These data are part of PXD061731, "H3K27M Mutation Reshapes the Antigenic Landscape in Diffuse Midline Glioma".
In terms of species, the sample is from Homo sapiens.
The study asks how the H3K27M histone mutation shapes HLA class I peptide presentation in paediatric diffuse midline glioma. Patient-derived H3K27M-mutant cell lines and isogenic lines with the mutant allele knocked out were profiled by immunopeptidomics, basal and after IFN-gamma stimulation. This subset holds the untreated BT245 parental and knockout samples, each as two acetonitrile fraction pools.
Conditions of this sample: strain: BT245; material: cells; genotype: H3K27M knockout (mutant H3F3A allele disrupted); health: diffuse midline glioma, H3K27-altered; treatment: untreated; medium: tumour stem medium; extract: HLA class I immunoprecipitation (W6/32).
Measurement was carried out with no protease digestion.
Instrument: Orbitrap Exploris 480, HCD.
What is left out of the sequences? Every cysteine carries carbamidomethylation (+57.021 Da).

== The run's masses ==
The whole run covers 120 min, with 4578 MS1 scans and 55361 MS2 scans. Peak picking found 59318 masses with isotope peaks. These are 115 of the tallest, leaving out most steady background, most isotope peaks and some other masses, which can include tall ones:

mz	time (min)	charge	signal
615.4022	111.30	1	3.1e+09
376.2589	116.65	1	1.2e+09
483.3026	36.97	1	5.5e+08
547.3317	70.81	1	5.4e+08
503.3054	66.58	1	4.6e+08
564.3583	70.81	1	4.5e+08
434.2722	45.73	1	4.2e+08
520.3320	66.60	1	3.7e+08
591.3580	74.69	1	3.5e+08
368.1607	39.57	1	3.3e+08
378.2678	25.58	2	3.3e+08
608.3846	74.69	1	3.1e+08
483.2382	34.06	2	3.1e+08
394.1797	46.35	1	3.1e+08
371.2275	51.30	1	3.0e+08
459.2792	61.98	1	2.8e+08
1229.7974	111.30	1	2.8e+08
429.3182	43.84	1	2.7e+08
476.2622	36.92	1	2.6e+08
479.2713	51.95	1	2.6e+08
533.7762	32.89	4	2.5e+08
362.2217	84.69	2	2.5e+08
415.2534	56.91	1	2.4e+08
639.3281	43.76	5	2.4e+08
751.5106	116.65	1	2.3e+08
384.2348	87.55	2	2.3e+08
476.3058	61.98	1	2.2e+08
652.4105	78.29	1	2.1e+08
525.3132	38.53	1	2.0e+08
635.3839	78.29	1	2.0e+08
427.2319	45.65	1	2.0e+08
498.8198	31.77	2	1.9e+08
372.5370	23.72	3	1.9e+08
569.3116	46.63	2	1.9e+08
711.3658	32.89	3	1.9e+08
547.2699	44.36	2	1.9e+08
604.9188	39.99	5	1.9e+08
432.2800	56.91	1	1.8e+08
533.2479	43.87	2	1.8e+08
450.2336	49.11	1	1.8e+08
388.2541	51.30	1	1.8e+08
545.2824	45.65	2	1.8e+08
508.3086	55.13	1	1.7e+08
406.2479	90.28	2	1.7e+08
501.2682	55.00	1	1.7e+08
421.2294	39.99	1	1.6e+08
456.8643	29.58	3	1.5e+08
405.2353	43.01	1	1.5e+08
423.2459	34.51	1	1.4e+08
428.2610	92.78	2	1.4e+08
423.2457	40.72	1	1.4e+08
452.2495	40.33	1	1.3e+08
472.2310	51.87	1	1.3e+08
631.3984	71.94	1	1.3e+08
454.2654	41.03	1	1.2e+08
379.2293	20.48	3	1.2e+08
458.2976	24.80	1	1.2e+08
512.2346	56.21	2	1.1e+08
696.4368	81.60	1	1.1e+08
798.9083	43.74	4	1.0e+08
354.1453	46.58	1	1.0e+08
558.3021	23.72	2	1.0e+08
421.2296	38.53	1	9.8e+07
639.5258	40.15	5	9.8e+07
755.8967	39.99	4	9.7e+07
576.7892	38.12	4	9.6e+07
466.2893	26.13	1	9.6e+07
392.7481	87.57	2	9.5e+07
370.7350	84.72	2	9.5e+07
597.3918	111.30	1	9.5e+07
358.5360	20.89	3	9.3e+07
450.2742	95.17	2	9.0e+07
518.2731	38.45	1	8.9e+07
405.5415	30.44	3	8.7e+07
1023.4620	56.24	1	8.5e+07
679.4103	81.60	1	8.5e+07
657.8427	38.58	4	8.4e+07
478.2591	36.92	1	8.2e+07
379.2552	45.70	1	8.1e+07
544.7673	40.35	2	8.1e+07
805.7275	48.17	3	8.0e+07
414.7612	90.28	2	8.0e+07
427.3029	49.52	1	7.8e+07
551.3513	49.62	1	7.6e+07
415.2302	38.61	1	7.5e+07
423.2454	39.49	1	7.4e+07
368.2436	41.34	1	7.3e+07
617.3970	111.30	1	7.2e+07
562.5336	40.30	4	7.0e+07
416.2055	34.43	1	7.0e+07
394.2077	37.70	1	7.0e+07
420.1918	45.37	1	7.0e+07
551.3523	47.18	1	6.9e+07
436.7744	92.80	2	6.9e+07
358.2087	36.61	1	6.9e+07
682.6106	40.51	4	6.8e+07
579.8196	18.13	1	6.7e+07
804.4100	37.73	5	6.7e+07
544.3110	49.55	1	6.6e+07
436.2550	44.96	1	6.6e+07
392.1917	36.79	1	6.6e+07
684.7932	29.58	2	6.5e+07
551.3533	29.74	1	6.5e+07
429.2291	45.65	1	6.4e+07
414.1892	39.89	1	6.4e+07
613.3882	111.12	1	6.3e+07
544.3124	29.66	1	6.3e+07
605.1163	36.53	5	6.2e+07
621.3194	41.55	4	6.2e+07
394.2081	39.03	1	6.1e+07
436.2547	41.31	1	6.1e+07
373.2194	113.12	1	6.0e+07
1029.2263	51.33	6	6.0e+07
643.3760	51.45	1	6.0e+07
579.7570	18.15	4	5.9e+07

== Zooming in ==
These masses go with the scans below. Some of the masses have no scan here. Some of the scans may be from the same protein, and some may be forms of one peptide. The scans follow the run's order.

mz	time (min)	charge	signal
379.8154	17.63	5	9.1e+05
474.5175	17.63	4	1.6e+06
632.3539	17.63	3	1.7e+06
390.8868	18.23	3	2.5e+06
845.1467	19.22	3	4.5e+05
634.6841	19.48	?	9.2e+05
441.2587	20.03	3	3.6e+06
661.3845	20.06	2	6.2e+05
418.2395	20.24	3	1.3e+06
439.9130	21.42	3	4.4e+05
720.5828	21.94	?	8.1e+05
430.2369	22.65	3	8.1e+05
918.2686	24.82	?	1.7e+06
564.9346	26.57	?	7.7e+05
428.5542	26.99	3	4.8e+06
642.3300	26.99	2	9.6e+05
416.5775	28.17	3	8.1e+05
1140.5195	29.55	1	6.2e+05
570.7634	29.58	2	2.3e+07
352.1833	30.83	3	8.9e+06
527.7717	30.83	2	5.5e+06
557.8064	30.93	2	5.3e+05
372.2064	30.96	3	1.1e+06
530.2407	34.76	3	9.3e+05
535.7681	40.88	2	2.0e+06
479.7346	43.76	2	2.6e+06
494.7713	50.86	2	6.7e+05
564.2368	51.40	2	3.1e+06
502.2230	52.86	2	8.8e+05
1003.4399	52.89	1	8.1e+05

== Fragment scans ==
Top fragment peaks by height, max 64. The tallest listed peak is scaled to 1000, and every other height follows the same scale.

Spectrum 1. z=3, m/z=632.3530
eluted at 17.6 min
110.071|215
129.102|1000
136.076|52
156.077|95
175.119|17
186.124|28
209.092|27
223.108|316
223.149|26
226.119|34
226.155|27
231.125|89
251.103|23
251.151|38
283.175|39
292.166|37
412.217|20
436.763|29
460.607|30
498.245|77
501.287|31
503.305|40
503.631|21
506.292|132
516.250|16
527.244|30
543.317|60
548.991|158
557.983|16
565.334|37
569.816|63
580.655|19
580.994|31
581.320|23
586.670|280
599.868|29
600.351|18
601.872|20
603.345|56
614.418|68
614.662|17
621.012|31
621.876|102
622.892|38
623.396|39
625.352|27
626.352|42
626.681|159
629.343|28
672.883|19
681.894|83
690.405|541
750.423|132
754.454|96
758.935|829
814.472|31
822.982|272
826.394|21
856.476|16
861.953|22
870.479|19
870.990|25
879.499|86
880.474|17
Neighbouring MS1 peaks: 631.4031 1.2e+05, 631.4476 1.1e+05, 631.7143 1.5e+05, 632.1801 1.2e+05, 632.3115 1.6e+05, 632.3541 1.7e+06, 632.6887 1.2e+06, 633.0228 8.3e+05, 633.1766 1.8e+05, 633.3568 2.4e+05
What each peak is: 110.07 immonium H, 136.08 immonium Y, 156.08 y1, 223.11 a2, 251.10 b2, 251.15 HL internal, 292.17 YK internal, 436.76 y6^2, 498.25 b4-H2O, 501.29 y7^2, 506.29 y11^3, 548.99 y12^3, 569.82 y8^2, 581.32 b9-H2O^2, 603.35 y13^3, 625.35 y9-NH3^2, 626.35 parent-H2O^3, 626.68 parent-NH3^3, 629.34 b5, 681.89 y10-NH3^2, 690.41 y10^2, 750.42 y11-NH3^2, 758.94 y11^2, 814.47 y12-NH3^2, 822.98 y12^2
Assignment: SYKHLKHERLRKYH
Reliability: 90%
Other contenders: none close

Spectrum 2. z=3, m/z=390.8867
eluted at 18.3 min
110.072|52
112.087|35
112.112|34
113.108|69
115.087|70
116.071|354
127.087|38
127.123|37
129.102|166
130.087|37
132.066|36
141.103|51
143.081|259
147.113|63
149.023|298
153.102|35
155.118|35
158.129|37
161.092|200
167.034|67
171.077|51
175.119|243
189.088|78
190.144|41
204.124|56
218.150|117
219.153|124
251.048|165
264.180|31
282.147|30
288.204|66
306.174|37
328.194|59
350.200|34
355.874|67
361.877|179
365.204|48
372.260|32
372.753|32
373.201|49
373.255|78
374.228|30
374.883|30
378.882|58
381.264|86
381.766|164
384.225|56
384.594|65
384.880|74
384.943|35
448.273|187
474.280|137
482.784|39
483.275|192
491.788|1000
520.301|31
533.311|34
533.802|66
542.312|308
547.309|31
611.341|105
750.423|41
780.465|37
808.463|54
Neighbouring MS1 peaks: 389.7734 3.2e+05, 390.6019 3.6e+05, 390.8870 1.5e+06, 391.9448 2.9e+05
What each peak is: 110.07 immonium H, 112.09 immonium R-NH3, 161.09 a2, 171.08 b2-H2O, 175.12 y1, 189.09 b2, 288.20 y2, 306.17 y4^2, 328.19 y7^3, 361.88 y8^3, 384.23 y5^2, 384.88 parent-H2O^3, 448.27 y6^2, 474.28 y3, 482.78 y7-H2O^2, 483.28 y7-NH3^2, 491.79 y7^2, 533.31 y8-H2O^2, 533.80 y8-NH3^2, 542.31 y8^2, 611.34 y4, 750.42 y5-NH3
Assignment: STSKRHWLR
Reliability: 99%
Other contenders: none close

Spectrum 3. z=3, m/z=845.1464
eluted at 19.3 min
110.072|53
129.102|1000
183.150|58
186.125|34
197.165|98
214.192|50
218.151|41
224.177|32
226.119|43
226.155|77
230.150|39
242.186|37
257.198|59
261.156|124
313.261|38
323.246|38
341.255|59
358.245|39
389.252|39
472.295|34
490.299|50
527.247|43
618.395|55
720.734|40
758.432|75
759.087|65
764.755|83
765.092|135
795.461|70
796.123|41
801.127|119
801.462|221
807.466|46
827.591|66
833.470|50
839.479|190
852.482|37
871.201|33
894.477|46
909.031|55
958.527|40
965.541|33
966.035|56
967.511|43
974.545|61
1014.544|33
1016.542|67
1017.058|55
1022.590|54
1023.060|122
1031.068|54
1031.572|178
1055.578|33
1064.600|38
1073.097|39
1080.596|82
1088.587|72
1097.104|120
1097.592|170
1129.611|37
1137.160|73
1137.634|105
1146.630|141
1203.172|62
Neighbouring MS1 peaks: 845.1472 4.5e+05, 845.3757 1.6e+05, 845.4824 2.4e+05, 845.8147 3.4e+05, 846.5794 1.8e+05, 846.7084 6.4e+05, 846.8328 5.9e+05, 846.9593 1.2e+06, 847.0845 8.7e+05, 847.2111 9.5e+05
What each peak is: 110.07 immonium H, 214.19 a2, 224.18 b2-H2O, 242.19 b2, 261.16 y2, 313.26 a3, 323.25 b3-H2O, 341.26 b3, 358.25 KKT internal, 389.25 y3, 472.30 b4, 490.30 y4, 618.40 y5, 764.76 y19^3, 765.09 y19^3 iso1, 839.48 parent-NH3^3, 894.48 b15^2, 909.03 y15^2, 958.53 b16^2, 965.54 y16-H2O^2, 966.04 y16-NH3^2, 974.55 y16^2, 1023.06 y17-NH3^2, 1031.57 y17^2, 1073.10 b18^2, 1088.59 y18-NH3^2, 1097.10 y18^2, 1137.63 y19-H2O^2, 1146.63 y19^2, 1203.17 y20^2
Assignment: KIVMNMNKSTRAHYLKKTKKN
Reliability: 99%
Other contenders: none close

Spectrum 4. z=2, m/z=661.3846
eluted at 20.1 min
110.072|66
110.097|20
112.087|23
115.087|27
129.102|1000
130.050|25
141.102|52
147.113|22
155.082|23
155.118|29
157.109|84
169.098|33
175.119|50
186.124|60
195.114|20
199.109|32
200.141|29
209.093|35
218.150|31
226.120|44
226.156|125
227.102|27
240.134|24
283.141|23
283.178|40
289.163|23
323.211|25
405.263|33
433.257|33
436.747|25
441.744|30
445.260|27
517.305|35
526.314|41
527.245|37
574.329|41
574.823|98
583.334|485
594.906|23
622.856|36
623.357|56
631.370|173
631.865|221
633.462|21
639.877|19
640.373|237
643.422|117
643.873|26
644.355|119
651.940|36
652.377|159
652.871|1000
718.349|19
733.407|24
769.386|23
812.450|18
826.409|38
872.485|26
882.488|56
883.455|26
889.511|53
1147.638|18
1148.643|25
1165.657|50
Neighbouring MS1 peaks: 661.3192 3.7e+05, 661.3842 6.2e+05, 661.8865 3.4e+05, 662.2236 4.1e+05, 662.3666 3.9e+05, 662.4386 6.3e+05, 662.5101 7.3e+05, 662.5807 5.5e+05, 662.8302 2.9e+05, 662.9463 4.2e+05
What each peak is: 110.07 immonium H, 112.09 immonium R-NH3, 157.11 y1-H2O, 175.12 y1, 195.11 PP internal, 289.16 y2, 405.26 a3, 433.26 b3, 436.75 y7-NH3^2, 445.26 y3, 517.31 b8^2, 574.33 b9^2, 574.82 y9-NH3^2, 583.33 y9^2, 652.38 parent-H2O^2, 652.87 parent-NH3^2, 872.49 y7-NH3, 889.51 y7, 1147.64 b9, 1148.64 y9-NH3, 1165.66 y9
Assignment: RYIPPHLRNR
Reliability: 98%
Other contenders: none close

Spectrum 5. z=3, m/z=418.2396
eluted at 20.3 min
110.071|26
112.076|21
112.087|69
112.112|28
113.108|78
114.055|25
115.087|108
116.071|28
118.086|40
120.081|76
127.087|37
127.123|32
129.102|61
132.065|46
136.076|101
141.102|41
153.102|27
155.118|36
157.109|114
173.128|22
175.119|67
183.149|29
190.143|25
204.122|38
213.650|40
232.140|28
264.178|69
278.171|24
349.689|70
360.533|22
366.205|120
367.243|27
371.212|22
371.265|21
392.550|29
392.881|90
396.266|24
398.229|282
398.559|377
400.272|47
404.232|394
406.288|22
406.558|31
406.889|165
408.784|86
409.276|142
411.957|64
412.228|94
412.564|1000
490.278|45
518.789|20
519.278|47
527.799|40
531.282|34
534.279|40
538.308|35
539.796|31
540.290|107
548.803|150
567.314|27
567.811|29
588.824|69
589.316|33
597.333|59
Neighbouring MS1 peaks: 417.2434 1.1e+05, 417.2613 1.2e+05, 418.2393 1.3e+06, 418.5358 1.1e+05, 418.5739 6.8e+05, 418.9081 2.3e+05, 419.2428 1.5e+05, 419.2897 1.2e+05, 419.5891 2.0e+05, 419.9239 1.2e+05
What each peak is: 112.09 immonium R-NH3, 120.08 immonium F, 127.09 b2-NH3^2, 136.08 immonium Y, 157.11 y1-H2O, 175.12 y1, 213.65 b3^2, 232.14 y2, 278.17 b4^2, 349.69 y5^2, 366.21 y8^3, 371.21 y3-NH3, 412.56 parent-NH3^3, 531.28 b8-NH3^2, 534.28 y4-NH3, 538.31 b4-NH3, 539.80 b8^2, 540.29 y8-NH3^2, 548.80 y8^2
Assignment: RIREFYRGR
Reliability: 99%
Other contenders: none close

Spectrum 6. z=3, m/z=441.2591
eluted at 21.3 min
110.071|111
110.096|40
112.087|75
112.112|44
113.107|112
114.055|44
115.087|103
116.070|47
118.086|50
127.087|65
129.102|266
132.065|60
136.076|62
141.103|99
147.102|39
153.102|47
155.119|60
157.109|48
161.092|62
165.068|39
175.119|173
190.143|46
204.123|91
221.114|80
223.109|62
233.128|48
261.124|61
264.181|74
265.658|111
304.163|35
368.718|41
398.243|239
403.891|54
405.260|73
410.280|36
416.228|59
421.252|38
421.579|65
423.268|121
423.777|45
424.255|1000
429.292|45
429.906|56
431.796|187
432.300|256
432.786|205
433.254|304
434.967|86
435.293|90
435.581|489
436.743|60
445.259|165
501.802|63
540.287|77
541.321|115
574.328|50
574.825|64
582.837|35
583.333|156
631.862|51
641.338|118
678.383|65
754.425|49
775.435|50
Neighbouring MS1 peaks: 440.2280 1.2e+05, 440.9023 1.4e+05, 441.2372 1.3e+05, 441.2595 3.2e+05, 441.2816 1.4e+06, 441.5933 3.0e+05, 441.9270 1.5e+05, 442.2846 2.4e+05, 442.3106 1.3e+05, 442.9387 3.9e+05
Same neutral mass as scan 4, in a different charge state. Shared peaks include scan 4's b3, b9^2, y1, y3 and y9^2.
What each peak is: 110.07 immonium H, 112.09 immonium R-NH3, 136.08 immonium Y, 157.11 y1-H2O, 175.12 y1, 265.66 b4^2, 405.26 a3, 416.23 b3-NH3, 433.25 b3, 435.58 parent-NH3^3, 436.74 y7-NH3^2, 445.26 y3, 501.80 y8^2, 541.32 y4-NH3, 574.33 b9^2, 574.83 y9-NH3^2, 583.33 y9^2, 678.38 y5-NH3, 775.44 y6-NH3
Assignment: RYIPPHLRNR
Reliability: 99%
Other contenders: none close

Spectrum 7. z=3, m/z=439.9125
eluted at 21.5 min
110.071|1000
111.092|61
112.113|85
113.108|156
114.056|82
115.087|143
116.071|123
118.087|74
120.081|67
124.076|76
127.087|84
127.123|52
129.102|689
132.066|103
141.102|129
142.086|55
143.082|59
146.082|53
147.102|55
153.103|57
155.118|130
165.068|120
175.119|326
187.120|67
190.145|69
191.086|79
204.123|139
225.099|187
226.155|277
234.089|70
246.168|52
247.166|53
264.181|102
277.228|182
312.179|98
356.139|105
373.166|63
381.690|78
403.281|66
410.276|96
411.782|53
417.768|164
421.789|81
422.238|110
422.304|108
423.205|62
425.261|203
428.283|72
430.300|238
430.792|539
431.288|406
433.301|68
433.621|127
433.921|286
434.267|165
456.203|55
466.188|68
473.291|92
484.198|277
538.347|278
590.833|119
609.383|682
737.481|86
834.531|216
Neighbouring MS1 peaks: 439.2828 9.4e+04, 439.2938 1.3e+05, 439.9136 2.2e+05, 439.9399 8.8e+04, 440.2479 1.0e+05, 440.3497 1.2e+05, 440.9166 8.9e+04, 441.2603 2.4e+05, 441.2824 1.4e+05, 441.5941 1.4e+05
What each peak is: 110.07 immonium H, 175.12 y1, 225.10 b2, 226.16 PK internal, 234.09 b4-NH3^2, 312.18 y2, 356.14 b3, 381.69 b7-H2O^2, 410.28 PKAL internal, 417.77 y7^2, 425.26 y3, 456.20 a4, 466.19 b4-H2O, 473.29 y8-NH3^2, 484.20 b4, 538.35 y4, 590.83 y10^2, 609.38 y5, 737.48 y6, 834.53 y7
Assignment: HSMQPKALIHR
Reliability: 99%
Other contenders: none close

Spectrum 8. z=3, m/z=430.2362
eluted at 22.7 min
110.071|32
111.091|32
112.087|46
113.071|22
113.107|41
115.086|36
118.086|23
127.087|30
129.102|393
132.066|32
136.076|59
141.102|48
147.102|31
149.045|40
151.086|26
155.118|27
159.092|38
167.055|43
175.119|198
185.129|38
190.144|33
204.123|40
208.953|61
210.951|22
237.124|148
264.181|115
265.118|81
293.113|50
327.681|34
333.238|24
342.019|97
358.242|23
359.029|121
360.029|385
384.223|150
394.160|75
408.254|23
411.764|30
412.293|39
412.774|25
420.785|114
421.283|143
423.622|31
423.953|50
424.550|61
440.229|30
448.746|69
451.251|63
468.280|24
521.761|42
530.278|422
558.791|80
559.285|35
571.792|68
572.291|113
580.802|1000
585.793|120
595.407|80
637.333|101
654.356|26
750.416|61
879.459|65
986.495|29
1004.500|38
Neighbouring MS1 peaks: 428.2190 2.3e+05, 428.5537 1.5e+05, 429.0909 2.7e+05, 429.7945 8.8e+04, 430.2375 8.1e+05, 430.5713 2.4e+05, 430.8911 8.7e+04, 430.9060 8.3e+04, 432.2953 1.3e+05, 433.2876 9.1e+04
What each peak is: 110.07 immonium H, 112.09 immonium R-NH3, 136.08 immonium Y, 159.09 immonium W, 175.12 y1, 237.12 TY-CO internal, 265.12 TY internal, 293.11 YE internal, 327.68 y4^2, 384.22 y5^2, 394.16 TYE internal, 440.23 y6-NH3^2, 448.75 y6^2, 451.25 y3-NH3, 468.28 y3, 521.76 y7-NH3^2, 530.28 y7^2, 571.79 y8-H2O^2, 572.29 y8-NH3^2, 580.80 y8^2, 637.33 y4-NH3, 654.36 y4, 750.42 y5-NH3, 879.46 y6-NH3
Assignment: KTYEIWHRR
Reliability: 99%
Other contenders: none close

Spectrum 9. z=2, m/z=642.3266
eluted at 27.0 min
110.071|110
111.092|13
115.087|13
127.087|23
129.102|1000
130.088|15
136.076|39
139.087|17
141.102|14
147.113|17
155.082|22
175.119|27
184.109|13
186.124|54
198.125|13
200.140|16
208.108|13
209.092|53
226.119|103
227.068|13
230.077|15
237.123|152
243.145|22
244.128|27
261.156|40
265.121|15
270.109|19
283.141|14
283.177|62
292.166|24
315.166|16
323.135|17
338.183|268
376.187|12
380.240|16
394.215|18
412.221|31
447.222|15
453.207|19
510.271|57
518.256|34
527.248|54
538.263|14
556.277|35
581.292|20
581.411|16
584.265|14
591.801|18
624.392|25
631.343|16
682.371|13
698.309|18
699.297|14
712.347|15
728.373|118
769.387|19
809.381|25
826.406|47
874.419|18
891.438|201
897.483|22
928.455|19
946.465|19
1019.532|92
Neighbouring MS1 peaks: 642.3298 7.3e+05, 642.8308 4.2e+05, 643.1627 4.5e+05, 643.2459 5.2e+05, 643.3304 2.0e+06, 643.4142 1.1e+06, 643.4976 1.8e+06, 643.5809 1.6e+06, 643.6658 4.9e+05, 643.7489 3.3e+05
What each peak is: 136.08 immonium Y, 175.12 y1, 237.12 a2, 265.12 b2, 338.18 y2, 376.19 b3-NH3, 453.21 y3, 510.27 y7^2, 538.26 b4-H2O, 556.28 b4, 591.80 y8^2, 728.37 y5, 891.44 y6, 928.46 b7-H2O, 946.47 b7, 1019.53 y7
Assignment: TYKYFKDYR
Reliability: 99%
Other contenders: none close

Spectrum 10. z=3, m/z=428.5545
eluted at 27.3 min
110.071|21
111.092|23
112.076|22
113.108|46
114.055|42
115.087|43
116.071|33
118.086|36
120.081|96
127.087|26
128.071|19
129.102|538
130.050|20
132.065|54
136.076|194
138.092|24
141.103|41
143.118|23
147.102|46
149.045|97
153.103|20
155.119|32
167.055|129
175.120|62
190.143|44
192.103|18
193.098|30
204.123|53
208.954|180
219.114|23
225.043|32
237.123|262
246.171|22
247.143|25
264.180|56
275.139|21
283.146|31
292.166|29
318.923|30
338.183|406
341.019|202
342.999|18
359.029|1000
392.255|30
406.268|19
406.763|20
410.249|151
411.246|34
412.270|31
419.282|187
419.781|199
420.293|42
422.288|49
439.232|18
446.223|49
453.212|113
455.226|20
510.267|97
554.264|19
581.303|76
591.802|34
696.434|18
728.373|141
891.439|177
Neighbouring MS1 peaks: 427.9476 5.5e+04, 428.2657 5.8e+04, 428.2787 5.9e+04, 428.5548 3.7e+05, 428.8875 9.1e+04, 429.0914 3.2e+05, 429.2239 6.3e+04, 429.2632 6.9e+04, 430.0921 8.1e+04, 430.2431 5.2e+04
The same neutral mass as scan 9, at another charge and at about the same time. The peaks in common include scan 9's y1, y2, y3, y5, y6, y7^2 and y8^2.
What each peak is: 120.08 immonium F, 136.08 immonium Y, 175.12 y1, 237.12 a2, 338.18 y2, 439.23 KYF internal, 446.22 y6^2, 453.21 y3, 455.23 YKY internal, 510.27 y7^2, 554.26 YFKD internal, 581.30 y4, 591.80 y8^2, 728.37 y5, 891.44 y6
Assignment: TYKYFKDYR
Reliability: 99%
Other contenders: none close

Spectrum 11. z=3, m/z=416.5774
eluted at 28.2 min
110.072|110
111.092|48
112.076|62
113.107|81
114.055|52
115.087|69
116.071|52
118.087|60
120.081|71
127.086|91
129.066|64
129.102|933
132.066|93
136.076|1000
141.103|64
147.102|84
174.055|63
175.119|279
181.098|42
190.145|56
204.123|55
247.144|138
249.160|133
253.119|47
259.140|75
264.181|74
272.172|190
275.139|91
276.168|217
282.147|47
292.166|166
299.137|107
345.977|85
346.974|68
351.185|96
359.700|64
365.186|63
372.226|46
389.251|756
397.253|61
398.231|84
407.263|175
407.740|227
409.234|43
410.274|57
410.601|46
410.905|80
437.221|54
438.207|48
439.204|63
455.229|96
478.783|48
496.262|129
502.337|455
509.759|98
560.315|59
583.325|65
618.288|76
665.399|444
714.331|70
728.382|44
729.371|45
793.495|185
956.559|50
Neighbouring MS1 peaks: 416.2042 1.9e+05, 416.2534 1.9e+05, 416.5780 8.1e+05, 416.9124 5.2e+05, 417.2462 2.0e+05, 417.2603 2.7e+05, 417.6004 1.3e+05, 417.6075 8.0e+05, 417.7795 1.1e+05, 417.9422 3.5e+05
What each peak is: 136.08 immonium Y, 175.12 y1, 259.14 y2-NH3, 275.14 b2-NH3, 276.17 y2, 292.17 b2, 365.19 b5-NH3^2, 372.23 y3-NH3, 389.25 y3, 397.25 y6^2, 410.91 parent-NH3^3, 437.22 b3-H2O, 438.21 b3-NH3, 455.23 b3, 478.78 y7^2, 502.34 y4, 560.32 y8^2, 583.33 b4, 665.40 y5, 728.38 b5-H2O, 793.50 y6, 956.56 y7
Assignment: KYYKYILTR
Reliability: 99%
Other contenders: none close

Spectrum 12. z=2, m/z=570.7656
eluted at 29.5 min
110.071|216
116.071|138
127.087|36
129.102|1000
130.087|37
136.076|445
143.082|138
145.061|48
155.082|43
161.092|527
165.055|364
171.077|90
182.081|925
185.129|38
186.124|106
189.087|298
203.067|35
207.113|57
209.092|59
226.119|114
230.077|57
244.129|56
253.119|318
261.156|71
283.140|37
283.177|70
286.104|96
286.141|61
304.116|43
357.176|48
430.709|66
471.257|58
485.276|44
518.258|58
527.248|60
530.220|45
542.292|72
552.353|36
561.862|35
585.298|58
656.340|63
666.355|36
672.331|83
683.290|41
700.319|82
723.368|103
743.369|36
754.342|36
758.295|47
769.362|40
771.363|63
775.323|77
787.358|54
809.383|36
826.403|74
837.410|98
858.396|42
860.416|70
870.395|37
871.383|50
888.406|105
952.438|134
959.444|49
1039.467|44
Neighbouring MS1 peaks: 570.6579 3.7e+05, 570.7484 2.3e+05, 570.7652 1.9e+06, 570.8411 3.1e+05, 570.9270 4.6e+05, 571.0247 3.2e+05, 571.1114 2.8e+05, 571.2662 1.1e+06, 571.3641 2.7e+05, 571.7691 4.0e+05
What each peak is: 136.08 immonium Y, 161.09 a2, 171.08 b2-H2O, 182.08 y1, 185.13 LA internal, 186.12 GK internal, 189.09 b2, 203.07 SD internal, 230.08 DN internal, 244.13 KD internal, 253.12 y2, 286.10 b3-H2O, 286.14 DGL internal, 304.12 b3, 357.18 DGLA internal, 723.37 y7, 758.30 b8-NH3, 775.32 b8, 837.41 y8, 860.42 a9, 870.40 b9-H2O, 871.38 b9-NH3, 888.41 b9, 952.44 y9, 959.44 b10, 1039.47 y10
Assignment: TSDNGKDGLAY
Reliability: 99%
Other contenders: none close

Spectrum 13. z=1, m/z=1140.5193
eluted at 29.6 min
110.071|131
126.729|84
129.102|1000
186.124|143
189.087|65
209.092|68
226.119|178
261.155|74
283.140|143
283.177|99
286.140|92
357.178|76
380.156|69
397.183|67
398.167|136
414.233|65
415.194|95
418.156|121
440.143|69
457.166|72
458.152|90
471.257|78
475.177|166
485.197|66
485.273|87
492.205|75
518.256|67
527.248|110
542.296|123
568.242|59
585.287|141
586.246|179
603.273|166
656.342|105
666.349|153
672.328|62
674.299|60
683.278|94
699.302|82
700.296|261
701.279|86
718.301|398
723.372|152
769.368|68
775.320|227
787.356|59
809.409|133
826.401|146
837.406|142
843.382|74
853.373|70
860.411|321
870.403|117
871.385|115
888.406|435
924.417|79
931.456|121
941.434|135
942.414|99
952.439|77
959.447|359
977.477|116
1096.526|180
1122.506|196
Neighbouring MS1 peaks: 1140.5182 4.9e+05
Same neutral mass as scan 12, at another charge and at about the same time. Recurring here: that scan's b2, b8, b9, b10, y7, y8 and y9.
What each peak is: 186.12 GK internal, 189.09 b2, 286.14 DGL internal, 357.18 DGLA internal, 414.23 KDGL internal, 415.19 DNGK internal, 418.16 b4, 457.17 b5-H2O, 458.15 b5-NH3, 475.18 b5, 586.25 b6-NH3, 603.27 b6, 666.35 y6, 700.30 b7-H2O, 701.28 b7-NH3, 718.30 b7, 723.37 y7, 775.32 b8, 837.41 y8, 860.41 a9, 870.40 b9-H2O, 871.39 b9-NH3, 888.41 b9, 941.43 b10-H2O, 942.41 b10-NH3, 952.44 y9, 959.45 b10, 1122.51 parent-H2O
Assignment: TSDNGKDGLAY
Reliability: 99%
Other contenders: none close

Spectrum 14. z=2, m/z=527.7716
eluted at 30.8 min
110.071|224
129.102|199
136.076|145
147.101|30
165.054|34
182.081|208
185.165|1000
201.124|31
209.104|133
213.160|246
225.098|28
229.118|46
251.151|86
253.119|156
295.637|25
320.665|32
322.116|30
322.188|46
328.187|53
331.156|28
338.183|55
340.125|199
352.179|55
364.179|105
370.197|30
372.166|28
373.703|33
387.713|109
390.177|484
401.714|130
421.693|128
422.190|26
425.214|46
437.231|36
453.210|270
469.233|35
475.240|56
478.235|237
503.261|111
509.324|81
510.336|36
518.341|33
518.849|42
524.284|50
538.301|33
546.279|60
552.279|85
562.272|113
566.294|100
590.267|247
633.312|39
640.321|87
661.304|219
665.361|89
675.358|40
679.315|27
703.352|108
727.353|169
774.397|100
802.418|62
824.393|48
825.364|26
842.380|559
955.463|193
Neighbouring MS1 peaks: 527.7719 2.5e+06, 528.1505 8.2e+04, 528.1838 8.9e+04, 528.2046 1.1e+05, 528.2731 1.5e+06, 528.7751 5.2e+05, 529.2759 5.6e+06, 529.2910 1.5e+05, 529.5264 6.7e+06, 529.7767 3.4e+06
What each peak is: 110.07 immonium H, 136.08 immonium Y, 182.08 y1, 185.17 a2, 201.12 LD-CO internal, 209.10 HA internal, 213.16 b2, 225.10 SH internal, 229.12 LD internal, 251.15 HI internal, 253.12 y2, 320.67 y5^2, 322.12 DSH-H2O internal, 322.19 IHA internal, 328.19 b3, 338.18 SHI internal, 340.13 DSH internal, 364.18 y6^2, 372.17 y3-H2O, 390.18 y3, 401.71 b7^2, 421.69 y7^2, 437.23 b8^2, 453.21 LDSH internal, 469.23 y8-H2O^2, 475.24 SHIH internal, 478.24 y8^2, 503.26 y4, 524.28 a5, 552.28 b5, 640.32 y5, 665.36 b6, 727.35 y6, 802.42 b7, 842.38 y7, 955.46 y8
Assignment: VLDSHIHAY
Reliability: 99%
Other contenders: none close

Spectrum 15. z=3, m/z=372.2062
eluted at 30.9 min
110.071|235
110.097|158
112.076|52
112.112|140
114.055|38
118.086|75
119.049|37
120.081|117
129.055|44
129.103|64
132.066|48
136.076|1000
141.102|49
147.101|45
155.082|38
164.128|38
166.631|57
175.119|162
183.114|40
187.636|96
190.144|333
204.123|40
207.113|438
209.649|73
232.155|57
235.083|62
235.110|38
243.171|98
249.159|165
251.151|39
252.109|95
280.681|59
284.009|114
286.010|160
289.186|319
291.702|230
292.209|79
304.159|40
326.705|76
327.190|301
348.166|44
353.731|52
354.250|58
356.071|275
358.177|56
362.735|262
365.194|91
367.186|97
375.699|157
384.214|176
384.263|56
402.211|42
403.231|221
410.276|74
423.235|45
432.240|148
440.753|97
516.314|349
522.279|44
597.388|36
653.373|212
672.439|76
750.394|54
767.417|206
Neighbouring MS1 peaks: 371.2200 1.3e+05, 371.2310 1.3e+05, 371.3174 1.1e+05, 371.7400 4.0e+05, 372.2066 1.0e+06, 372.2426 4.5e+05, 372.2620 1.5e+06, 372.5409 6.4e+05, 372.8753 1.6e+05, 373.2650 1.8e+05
What each peak is: 110.07 immonium H, 136.08 immonium Y, 175.12 y1, 207.11 a2, 235.11 b2, 251.15 HL internal, 252.11 NH internal, 304.16 y2, 327.19 y5^2, 365.19 INH internal, 375.70 y6-NH3^2, 384.21 y6^2, 403.23 y3, 432.24 y7-NH3^2, 440.75 y7^2, 516.31 y4, 653.37 y5, 750.39 y6-NH3, 767.42 y6
Assignment: AYINHLVER
Reliability: 99%
Other contenders: none close

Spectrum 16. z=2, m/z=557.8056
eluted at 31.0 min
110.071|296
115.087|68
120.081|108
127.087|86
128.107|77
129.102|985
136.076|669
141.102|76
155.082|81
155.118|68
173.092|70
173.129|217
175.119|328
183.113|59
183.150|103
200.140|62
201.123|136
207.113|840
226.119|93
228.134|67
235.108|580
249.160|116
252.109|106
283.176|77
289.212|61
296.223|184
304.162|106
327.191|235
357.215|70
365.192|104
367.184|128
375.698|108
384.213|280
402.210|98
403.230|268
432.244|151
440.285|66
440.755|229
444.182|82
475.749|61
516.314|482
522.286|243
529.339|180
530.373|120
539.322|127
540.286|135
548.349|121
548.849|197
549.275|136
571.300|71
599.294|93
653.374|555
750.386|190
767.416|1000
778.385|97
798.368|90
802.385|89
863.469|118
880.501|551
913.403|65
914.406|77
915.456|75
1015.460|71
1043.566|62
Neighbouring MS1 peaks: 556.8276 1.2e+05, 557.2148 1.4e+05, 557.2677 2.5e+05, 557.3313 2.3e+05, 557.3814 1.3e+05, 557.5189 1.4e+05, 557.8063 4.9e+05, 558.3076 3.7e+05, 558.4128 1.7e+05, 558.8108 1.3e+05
The same neutral mass as scan 15, in a different charge state and at about the same time. The peaks in common include that scan's y2, y3, y4, y5, y5^2, y6, y6^2 and y7^2.
What each peak is: 110.07 immonium H, 136.08 immonium Y, 175.12 y1, 200.14 IN-CO internal, 207.11 a2, 228.13 IN internal, 235.11 b2, 252.11 NH internal, 304.16 y2, 327.19 y5^2, 365.19 INH internal, 375.70 y6-NH3^2, 384.21 y6^2, 403.23 y3, 432.24 y7-NH3^2, 440.76 y7^2, 516.31 y4, 522.29 y8^2, 571.30 a5, 599.29 b5, 653.37 y5, 750.39 y6-NH3, 767.42 y6, 863.47 y7-NH3, 880.50 y7, 1043.57 y8
Assignment: AYINHLVER
Reliability: 99%
Other contenders: none close

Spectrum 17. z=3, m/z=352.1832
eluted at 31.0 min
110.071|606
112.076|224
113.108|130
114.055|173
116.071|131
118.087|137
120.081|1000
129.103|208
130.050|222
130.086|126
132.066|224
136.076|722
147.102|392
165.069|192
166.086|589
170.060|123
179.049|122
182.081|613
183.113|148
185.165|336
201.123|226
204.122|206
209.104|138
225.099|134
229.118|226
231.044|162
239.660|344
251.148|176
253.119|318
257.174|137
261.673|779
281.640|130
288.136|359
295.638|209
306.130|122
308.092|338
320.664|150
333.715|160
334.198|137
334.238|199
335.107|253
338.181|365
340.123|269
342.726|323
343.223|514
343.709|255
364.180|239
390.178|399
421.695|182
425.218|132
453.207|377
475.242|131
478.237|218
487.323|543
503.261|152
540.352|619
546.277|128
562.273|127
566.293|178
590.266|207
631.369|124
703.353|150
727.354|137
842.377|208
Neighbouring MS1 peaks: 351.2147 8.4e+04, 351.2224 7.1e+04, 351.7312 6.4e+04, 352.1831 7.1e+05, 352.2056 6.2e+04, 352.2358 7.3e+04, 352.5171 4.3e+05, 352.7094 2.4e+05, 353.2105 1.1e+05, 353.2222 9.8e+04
The same neutral mass as scan 14, at another charge and at about the same time. The peaks in common include scan 14's y3, y4, y5^2, y6, y6^2, y7, y7^2 and y8^2.
What each peak is: 110.07 immonium H, 136.08 immonium Y, 182.08 y1, 185.17 a2, 253.12 y2, 320.66 y5^2, 338.18 SHI internal, 364.18 y6^2, 390.18 y3, 421.70 y7^2, 453.21 LDSH internal, 475.24 SHIH internal, 478.24 y8^2, 503.26 y4, 727.35 y6, 842.38 y7
Assignment: VLDSHIHAY
Reliability: 99%
Other contenders: none close

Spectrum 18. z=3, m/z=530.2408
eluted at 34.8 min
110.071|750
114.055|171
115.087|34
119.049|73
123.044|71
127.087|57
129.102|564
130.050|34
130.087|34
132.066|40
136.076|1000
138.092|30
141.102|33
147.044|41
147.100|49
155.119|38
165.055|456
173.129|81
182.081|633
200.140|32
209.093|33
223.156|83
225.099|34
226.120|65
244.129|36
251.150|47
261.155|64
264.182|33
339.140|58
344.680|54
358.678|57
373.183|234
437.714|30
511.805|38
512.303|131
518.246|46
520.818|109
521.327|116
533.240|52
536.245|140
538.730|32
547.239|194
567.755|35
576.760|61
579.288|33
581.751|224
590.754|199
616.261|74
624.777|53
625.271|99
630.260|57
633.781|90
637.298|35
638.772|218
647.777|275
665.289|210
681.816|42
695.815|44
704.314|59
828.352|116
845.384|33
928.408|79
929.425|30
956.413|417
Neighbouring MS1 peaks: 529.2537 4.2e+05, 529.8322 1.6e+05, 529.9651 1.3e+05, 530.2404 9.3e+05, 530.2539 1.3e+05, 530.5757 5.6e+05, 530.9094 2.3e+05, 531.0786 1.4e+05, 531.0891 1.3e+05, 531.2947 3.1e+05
What each peak is: 110.07 immonium H, 136.08 immonium Y, 182.08 y1, 225.10 HS internal, 339.14 HSN internal, 373.18 b3, 536.25 b4, 538.73 b8-NH3^2, 547.24 b8^2, 581.75 b9-H2O^2, 590.75 b9^2, 637.30 a5, 638.77 b10-H2O^2, 647.78 b10^2, 665.29 b5, 704.31 b11^2, 828.35 b6, 956.41 b7
Assignment: RTDYEYQHSNLY
Reliability: 99%
Other contenders: none close

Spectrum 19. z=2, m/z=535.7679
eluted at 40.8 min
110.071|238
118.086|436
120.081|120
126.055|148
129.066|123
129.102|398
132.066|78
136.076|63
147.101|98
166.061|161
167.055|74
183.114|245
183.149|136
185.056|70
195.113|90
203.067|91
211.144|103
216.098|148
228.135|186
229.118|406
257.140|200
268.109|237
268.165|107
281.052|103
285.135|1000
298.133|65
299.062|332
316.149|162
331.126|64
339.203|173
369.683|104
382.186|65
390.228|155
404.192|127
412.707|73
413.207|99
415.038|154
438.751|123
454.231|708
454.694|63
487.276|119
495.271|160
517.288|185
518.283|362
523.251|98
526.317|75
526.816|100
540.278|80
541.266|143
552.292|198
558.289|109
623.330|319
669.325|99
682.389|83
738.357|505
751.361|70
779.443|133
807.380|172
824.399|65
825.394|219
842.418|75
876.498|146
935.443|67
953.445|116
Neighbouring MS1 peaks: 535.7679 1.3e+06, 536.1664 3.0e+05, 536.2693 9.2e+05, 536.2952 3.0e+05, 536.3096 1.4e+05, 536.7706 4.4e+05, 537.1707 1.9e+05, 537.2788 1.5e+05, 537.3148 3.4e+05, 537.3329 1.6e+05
What each peak is: 110.07 immonium H, 118.09 y1, 120.08 immonium F, 129.07 GA internal, 183.15 PL-CO internal, 185.06 DS-H2O internal, 203.07 DS internal, 211.14 PL internal, 216.10 SQ internal, 228.14 y2-H2O, 229.12 y2-NH3, 257.14 a2, 268.17 PLG internal, 285.14 b2, 316.15 y3-NH3, 331.13 DSQ internal, 339.20 PLGA internal, 369.68 b7^2, 382.19 b3, 404.19 b8-H2O^2, 454.23 PLGAD internal, 495.27 b4, 552.29 b5, 623.33 b6, 738.36 b7, 807.38 b8-H2O, 825.39 b8, 935.44 b9-H2O, 953.45 b9
Assignment: FHPLGADSQV
Reliability: 99%
Other contenders: none close

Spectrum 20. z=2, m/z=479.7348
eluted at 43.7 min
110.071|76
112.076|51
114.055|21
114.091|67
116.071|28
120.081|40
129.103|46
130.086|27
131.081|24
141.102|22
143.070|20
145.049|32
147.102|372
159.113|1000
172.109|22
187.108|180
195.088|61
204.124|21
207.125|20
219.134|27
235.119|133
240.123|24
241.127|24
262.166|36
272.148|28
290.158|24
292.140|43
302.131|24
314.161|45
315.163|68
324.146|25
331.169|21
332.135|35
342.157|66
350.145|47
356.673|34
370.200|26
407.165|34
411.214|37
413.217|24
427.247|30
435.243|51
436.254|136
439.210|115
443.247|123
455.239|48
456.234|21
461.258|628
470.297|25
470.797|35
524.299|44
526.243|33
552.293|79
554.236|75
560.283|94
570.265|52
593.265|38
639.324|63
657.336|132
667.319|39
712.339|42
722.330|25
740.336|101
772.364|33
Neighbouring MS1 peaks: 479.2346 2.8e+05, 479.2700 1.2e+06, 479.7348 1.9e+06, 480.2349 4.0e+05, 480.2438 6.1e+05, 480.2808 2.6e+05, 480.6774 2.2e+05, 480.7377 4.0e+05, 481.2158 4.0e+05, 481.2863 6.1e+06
What each peak is: 110.07 immonium H, 120.08 immonium F, 159.11 a2, 187.11 b2, 219.13 y2, 292.14 PHG internal, 342.16 HGF internal, 350.15 DPH internal, 407.17 DPHG internal, 439.21 PHGF internal, 455.24 HGFI internal, 552.29 PHGFI internal, 560.28 y5, 593.27 b6, 639.32 y6-H2O, 657.34 y6, 712.34 a7, 722.33 b7-H2O, 740.34 b7, 772.36 y7
Assignment: SVDPHGFIS
Reliability: 99%
Other contenders: none close

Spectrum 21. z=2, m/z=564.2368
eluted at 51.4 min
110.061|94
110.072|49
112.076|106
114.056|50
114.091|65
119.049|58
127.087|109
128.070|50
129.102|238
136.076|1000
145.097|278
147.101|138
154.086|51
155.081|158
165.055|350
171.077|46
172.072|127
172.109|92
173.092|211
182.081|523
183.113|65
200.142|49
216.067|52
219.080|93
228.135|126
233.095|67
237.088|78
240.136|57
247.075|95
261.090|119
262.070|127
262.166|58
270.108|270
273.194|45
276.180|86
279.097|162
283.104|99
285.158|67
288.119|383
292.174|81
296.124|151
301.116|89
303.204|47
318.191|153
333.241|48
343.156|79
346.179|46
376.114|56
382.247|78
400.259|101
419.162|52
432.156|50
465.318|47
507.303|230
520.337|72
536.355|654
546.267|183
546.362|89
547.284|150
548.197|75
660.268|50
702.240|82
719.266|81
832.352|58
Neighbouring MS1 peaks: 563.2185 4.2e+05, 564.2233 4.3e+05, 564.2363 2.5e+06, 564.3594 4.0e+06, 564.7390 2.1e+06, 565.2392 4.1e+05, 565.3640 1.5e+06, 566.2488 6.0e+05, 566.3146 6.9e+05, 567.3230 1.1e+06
What each peak is: 136.08 immonium Y, 145.10 a2, 155.08 b2-H2O, 172.07 GN internal, 173.09 b2, 182.08 y1, 219.08 DM-CO internal, 228.14 NL internal, 233.10 ME-CO internal, 247.08 DM internal, 261.09 ME internal, 270.11 b3-H2O, 279.10 y2-NH3, 283.10 EGN-H2O internal, 285.16 GNL internal, 288.12 b3, 296.12 y2, 301.12 EGN internal, 376.11 DME internal, 419.16 b4, 432.16 MEGN internal, 548.20 b5, 702.24 b7-NH3, 719.27 b7, 832.35 b8
Assignment: ATDMEGNLNY
Reliability: 99%
Other contenders: none close

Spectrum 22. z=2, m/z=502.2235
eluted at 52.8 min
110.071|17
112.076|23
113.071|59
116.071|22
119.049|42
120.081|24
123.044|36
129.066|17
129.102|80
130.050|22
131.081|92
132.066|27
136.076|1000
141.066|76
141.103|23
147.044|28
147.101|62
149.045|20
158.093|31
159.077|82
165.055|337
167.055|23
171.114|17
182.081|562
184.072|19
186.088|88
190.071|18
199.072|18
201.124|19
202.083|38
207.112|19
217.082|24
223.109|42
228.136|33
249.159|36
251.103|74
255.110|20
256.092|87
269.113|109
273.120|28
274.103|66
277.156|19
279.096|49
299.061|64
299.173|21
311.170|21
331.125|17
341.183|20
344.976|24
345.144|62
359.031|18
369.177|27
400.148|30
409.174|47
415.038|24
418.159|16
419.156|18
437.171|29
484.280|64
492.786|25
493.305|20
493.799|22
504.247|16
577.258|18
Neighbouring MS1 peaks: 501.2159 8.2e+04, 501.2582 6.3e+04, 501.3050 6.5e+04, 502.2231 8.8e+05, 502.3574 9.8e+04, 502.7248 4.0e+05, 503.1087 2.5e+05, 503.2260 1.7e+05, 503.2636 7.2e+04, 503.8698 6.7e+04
What each peak is: 131.08 a2, 136.08 immonium Y, 141.07 b2-H2O, 158.09 NA-CO internal, 159.08 b2, 182.08 y1, 186.09 NA internal, 199.07 TD-H2O internal, 217.08 TD internal, 228.14 IN internal, 249.16 YI-CO internal, 251.10 y2-H2O, 255.11 NAS-H2O internal, 256.09 b3-H2O, 269.11 y2, 273.12 NAS internal, 274.10 b3, 277.16 YI internal, 279.10 DY internal, 299.17 INA internal, 409.17 a4, 419.16 b4-H2O, 437.17 b4
Assignment: GTDYINASY
Reliability: 99%
Other contenders: none close

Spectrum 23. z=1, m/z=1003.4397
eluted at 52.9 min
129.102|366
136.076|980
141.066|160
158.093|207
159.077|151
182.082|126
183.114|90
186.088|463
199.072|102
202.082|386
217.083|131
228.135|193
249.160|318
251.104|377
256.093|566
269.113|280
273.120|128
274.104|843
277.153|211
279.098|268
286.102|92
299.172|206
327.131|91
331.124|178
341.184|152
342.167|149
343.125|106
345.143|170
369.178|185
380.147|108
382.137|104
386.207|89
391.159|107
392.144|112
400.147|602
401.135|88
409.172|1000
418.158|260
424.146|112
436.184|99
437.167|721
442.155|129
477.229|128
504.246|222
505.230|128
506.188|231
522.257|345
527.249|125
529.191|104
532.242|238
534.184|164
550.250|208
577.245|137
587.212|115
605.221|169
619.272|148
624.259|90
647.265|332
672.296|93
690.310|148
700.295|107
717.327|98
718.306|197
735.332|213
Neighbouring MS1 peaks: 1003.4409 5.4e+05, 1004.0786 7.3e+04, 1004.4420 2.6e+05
Same neutral mass as scan 22, at another charge and at about the same time. The peaks in common include that scan's b2, b3, b4, y1 and y2.
What each peak is: 136.08 immonium Y, 159.08 b2, 182.08 y1, 251.10 y2-H2O, 269.11 y2, 273.12 NAS internal, 274.10 b3, 299.17 INA internal, 380.15 TDY internal, 386.21 INAS internal, 409.17 a4, 436.18 y4-H2O, 437.17 b4, 522.26 a5, 532.24 b5-H2O, 550.25 b5, 647.27 b6-NH3, 717.33 b7-H2O, 718.31 b7-NH3, 735.33 b7
Assignment: GTDYINASY
Reliability: 99%
Other contenders: none close

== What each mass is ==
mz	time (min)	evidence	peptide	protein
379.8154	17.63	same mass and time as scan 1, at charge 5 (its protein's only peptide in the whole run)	SYKHLKHERLRKYH	ATP5MF (rests on one peptide)
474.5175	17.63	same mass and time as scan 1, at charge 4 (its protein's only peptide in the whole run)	SYKHLKHERLRKYH	ATP5MF (rests on one peptide)
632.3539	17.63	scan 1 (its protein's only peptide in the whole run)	SYKHLKHERLRKYH	ATP5MF (rests on one peptide)
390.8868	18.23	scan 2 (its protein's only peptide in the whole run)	STSKRHWLR	TMEM259 (rests on one peptide)
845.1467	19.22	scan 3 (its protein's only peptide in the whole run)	KIVMNMNKSTRAHYLKKTKKN	HSD17B12 (rests on one peptide)
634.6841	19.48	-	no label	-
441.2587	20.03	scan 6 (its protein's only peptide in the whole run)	RYIPPHLRNR	DDX3X (or a close relative) (rests on one peptide)
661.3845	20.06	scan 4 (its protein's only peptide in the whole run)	RYIPPHLRNR	DDX3X (or a close relative) (rests on one peptide)
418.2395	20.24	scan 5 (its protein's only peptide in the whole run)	RIREFYRGR	RPAP2 (rests on one peptide)
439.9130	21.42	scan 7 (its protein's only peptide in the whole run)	HSMQPKALIHR	MAP3K7 (rests on one peptide)
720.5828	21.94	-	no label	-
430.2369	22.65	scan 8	KTYEIWHRR	CHD4
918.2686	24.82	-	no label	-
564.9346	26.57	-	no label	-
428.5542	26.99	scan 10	TYKYFKDYR	TIMM50
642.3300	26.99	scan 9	TYKYFKDYR	TIMM50
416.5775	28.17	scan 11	KYYKYILTR	CHD4 (or a close relative)
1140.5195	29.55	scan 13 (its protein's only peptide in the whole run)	TSDNGKDGLAY	FZR1 (rests on one peptide)
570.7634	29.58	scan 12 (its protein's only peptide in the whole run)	TSDNGKDGLAY	FZR1 (rests on one peptide)
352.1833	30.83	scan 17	VLDSHIHAY	PTPRZ1
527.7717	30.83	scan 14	VLDSHIHAY	PTPRZ1
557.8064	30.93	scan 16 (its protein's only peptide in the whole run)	AYINHLVER	VPS41 (rests on one peptide)
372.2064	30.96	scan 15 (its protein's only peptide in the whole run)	AYINHLVER	VPS41 (rests on one peptide)
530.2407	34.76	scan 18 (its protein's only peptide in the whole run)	RTDYEYQHSNLY	MVB12B (rests on one peptide)
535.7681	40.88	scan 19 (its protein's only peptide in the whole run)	FHPLGADSQV	SLC2A1 (rests on one peptide)
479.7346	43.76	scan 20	SVDPHGFIS	TIMM50
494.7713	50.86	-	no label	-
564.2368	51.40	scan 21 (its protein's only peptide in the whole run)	ATDMEGNLNY	CDH4 (rests on one peptide)
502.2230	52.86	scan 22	GTDYINASY	PTPRZ1 (or a close relative)
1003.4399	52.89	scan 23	GTDYINASY	PTPRZ1 (or a close relative)

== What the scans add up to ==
- Scans 8 and 11: 2 peptides of Chromodomain-helicase-DNA-binding protein 4 (CHD4, Q14839). These scans cover residues 984-992 and 1724-1732 of its 1912 residues. 1 of the peptides could also come from a close relative.
- Scans 9, 10 and 20: 2 peptides of Mitochondrial import inner membrane translocase subunit TIM50 (TIMM50, Q3ZCQ8). These scans cover residues 115-123 and 207-215 of its 353 residues.
- Scans 14, 17, 22 and 23: 2 peptides of Receptor-type tyrosine-protein phosphatase zeta (PTPRZ1, P23471). These scans cover residues 2000-2008 and 2074-2082 of its 2315 residues. 1 of the peptides could also come from a close relative.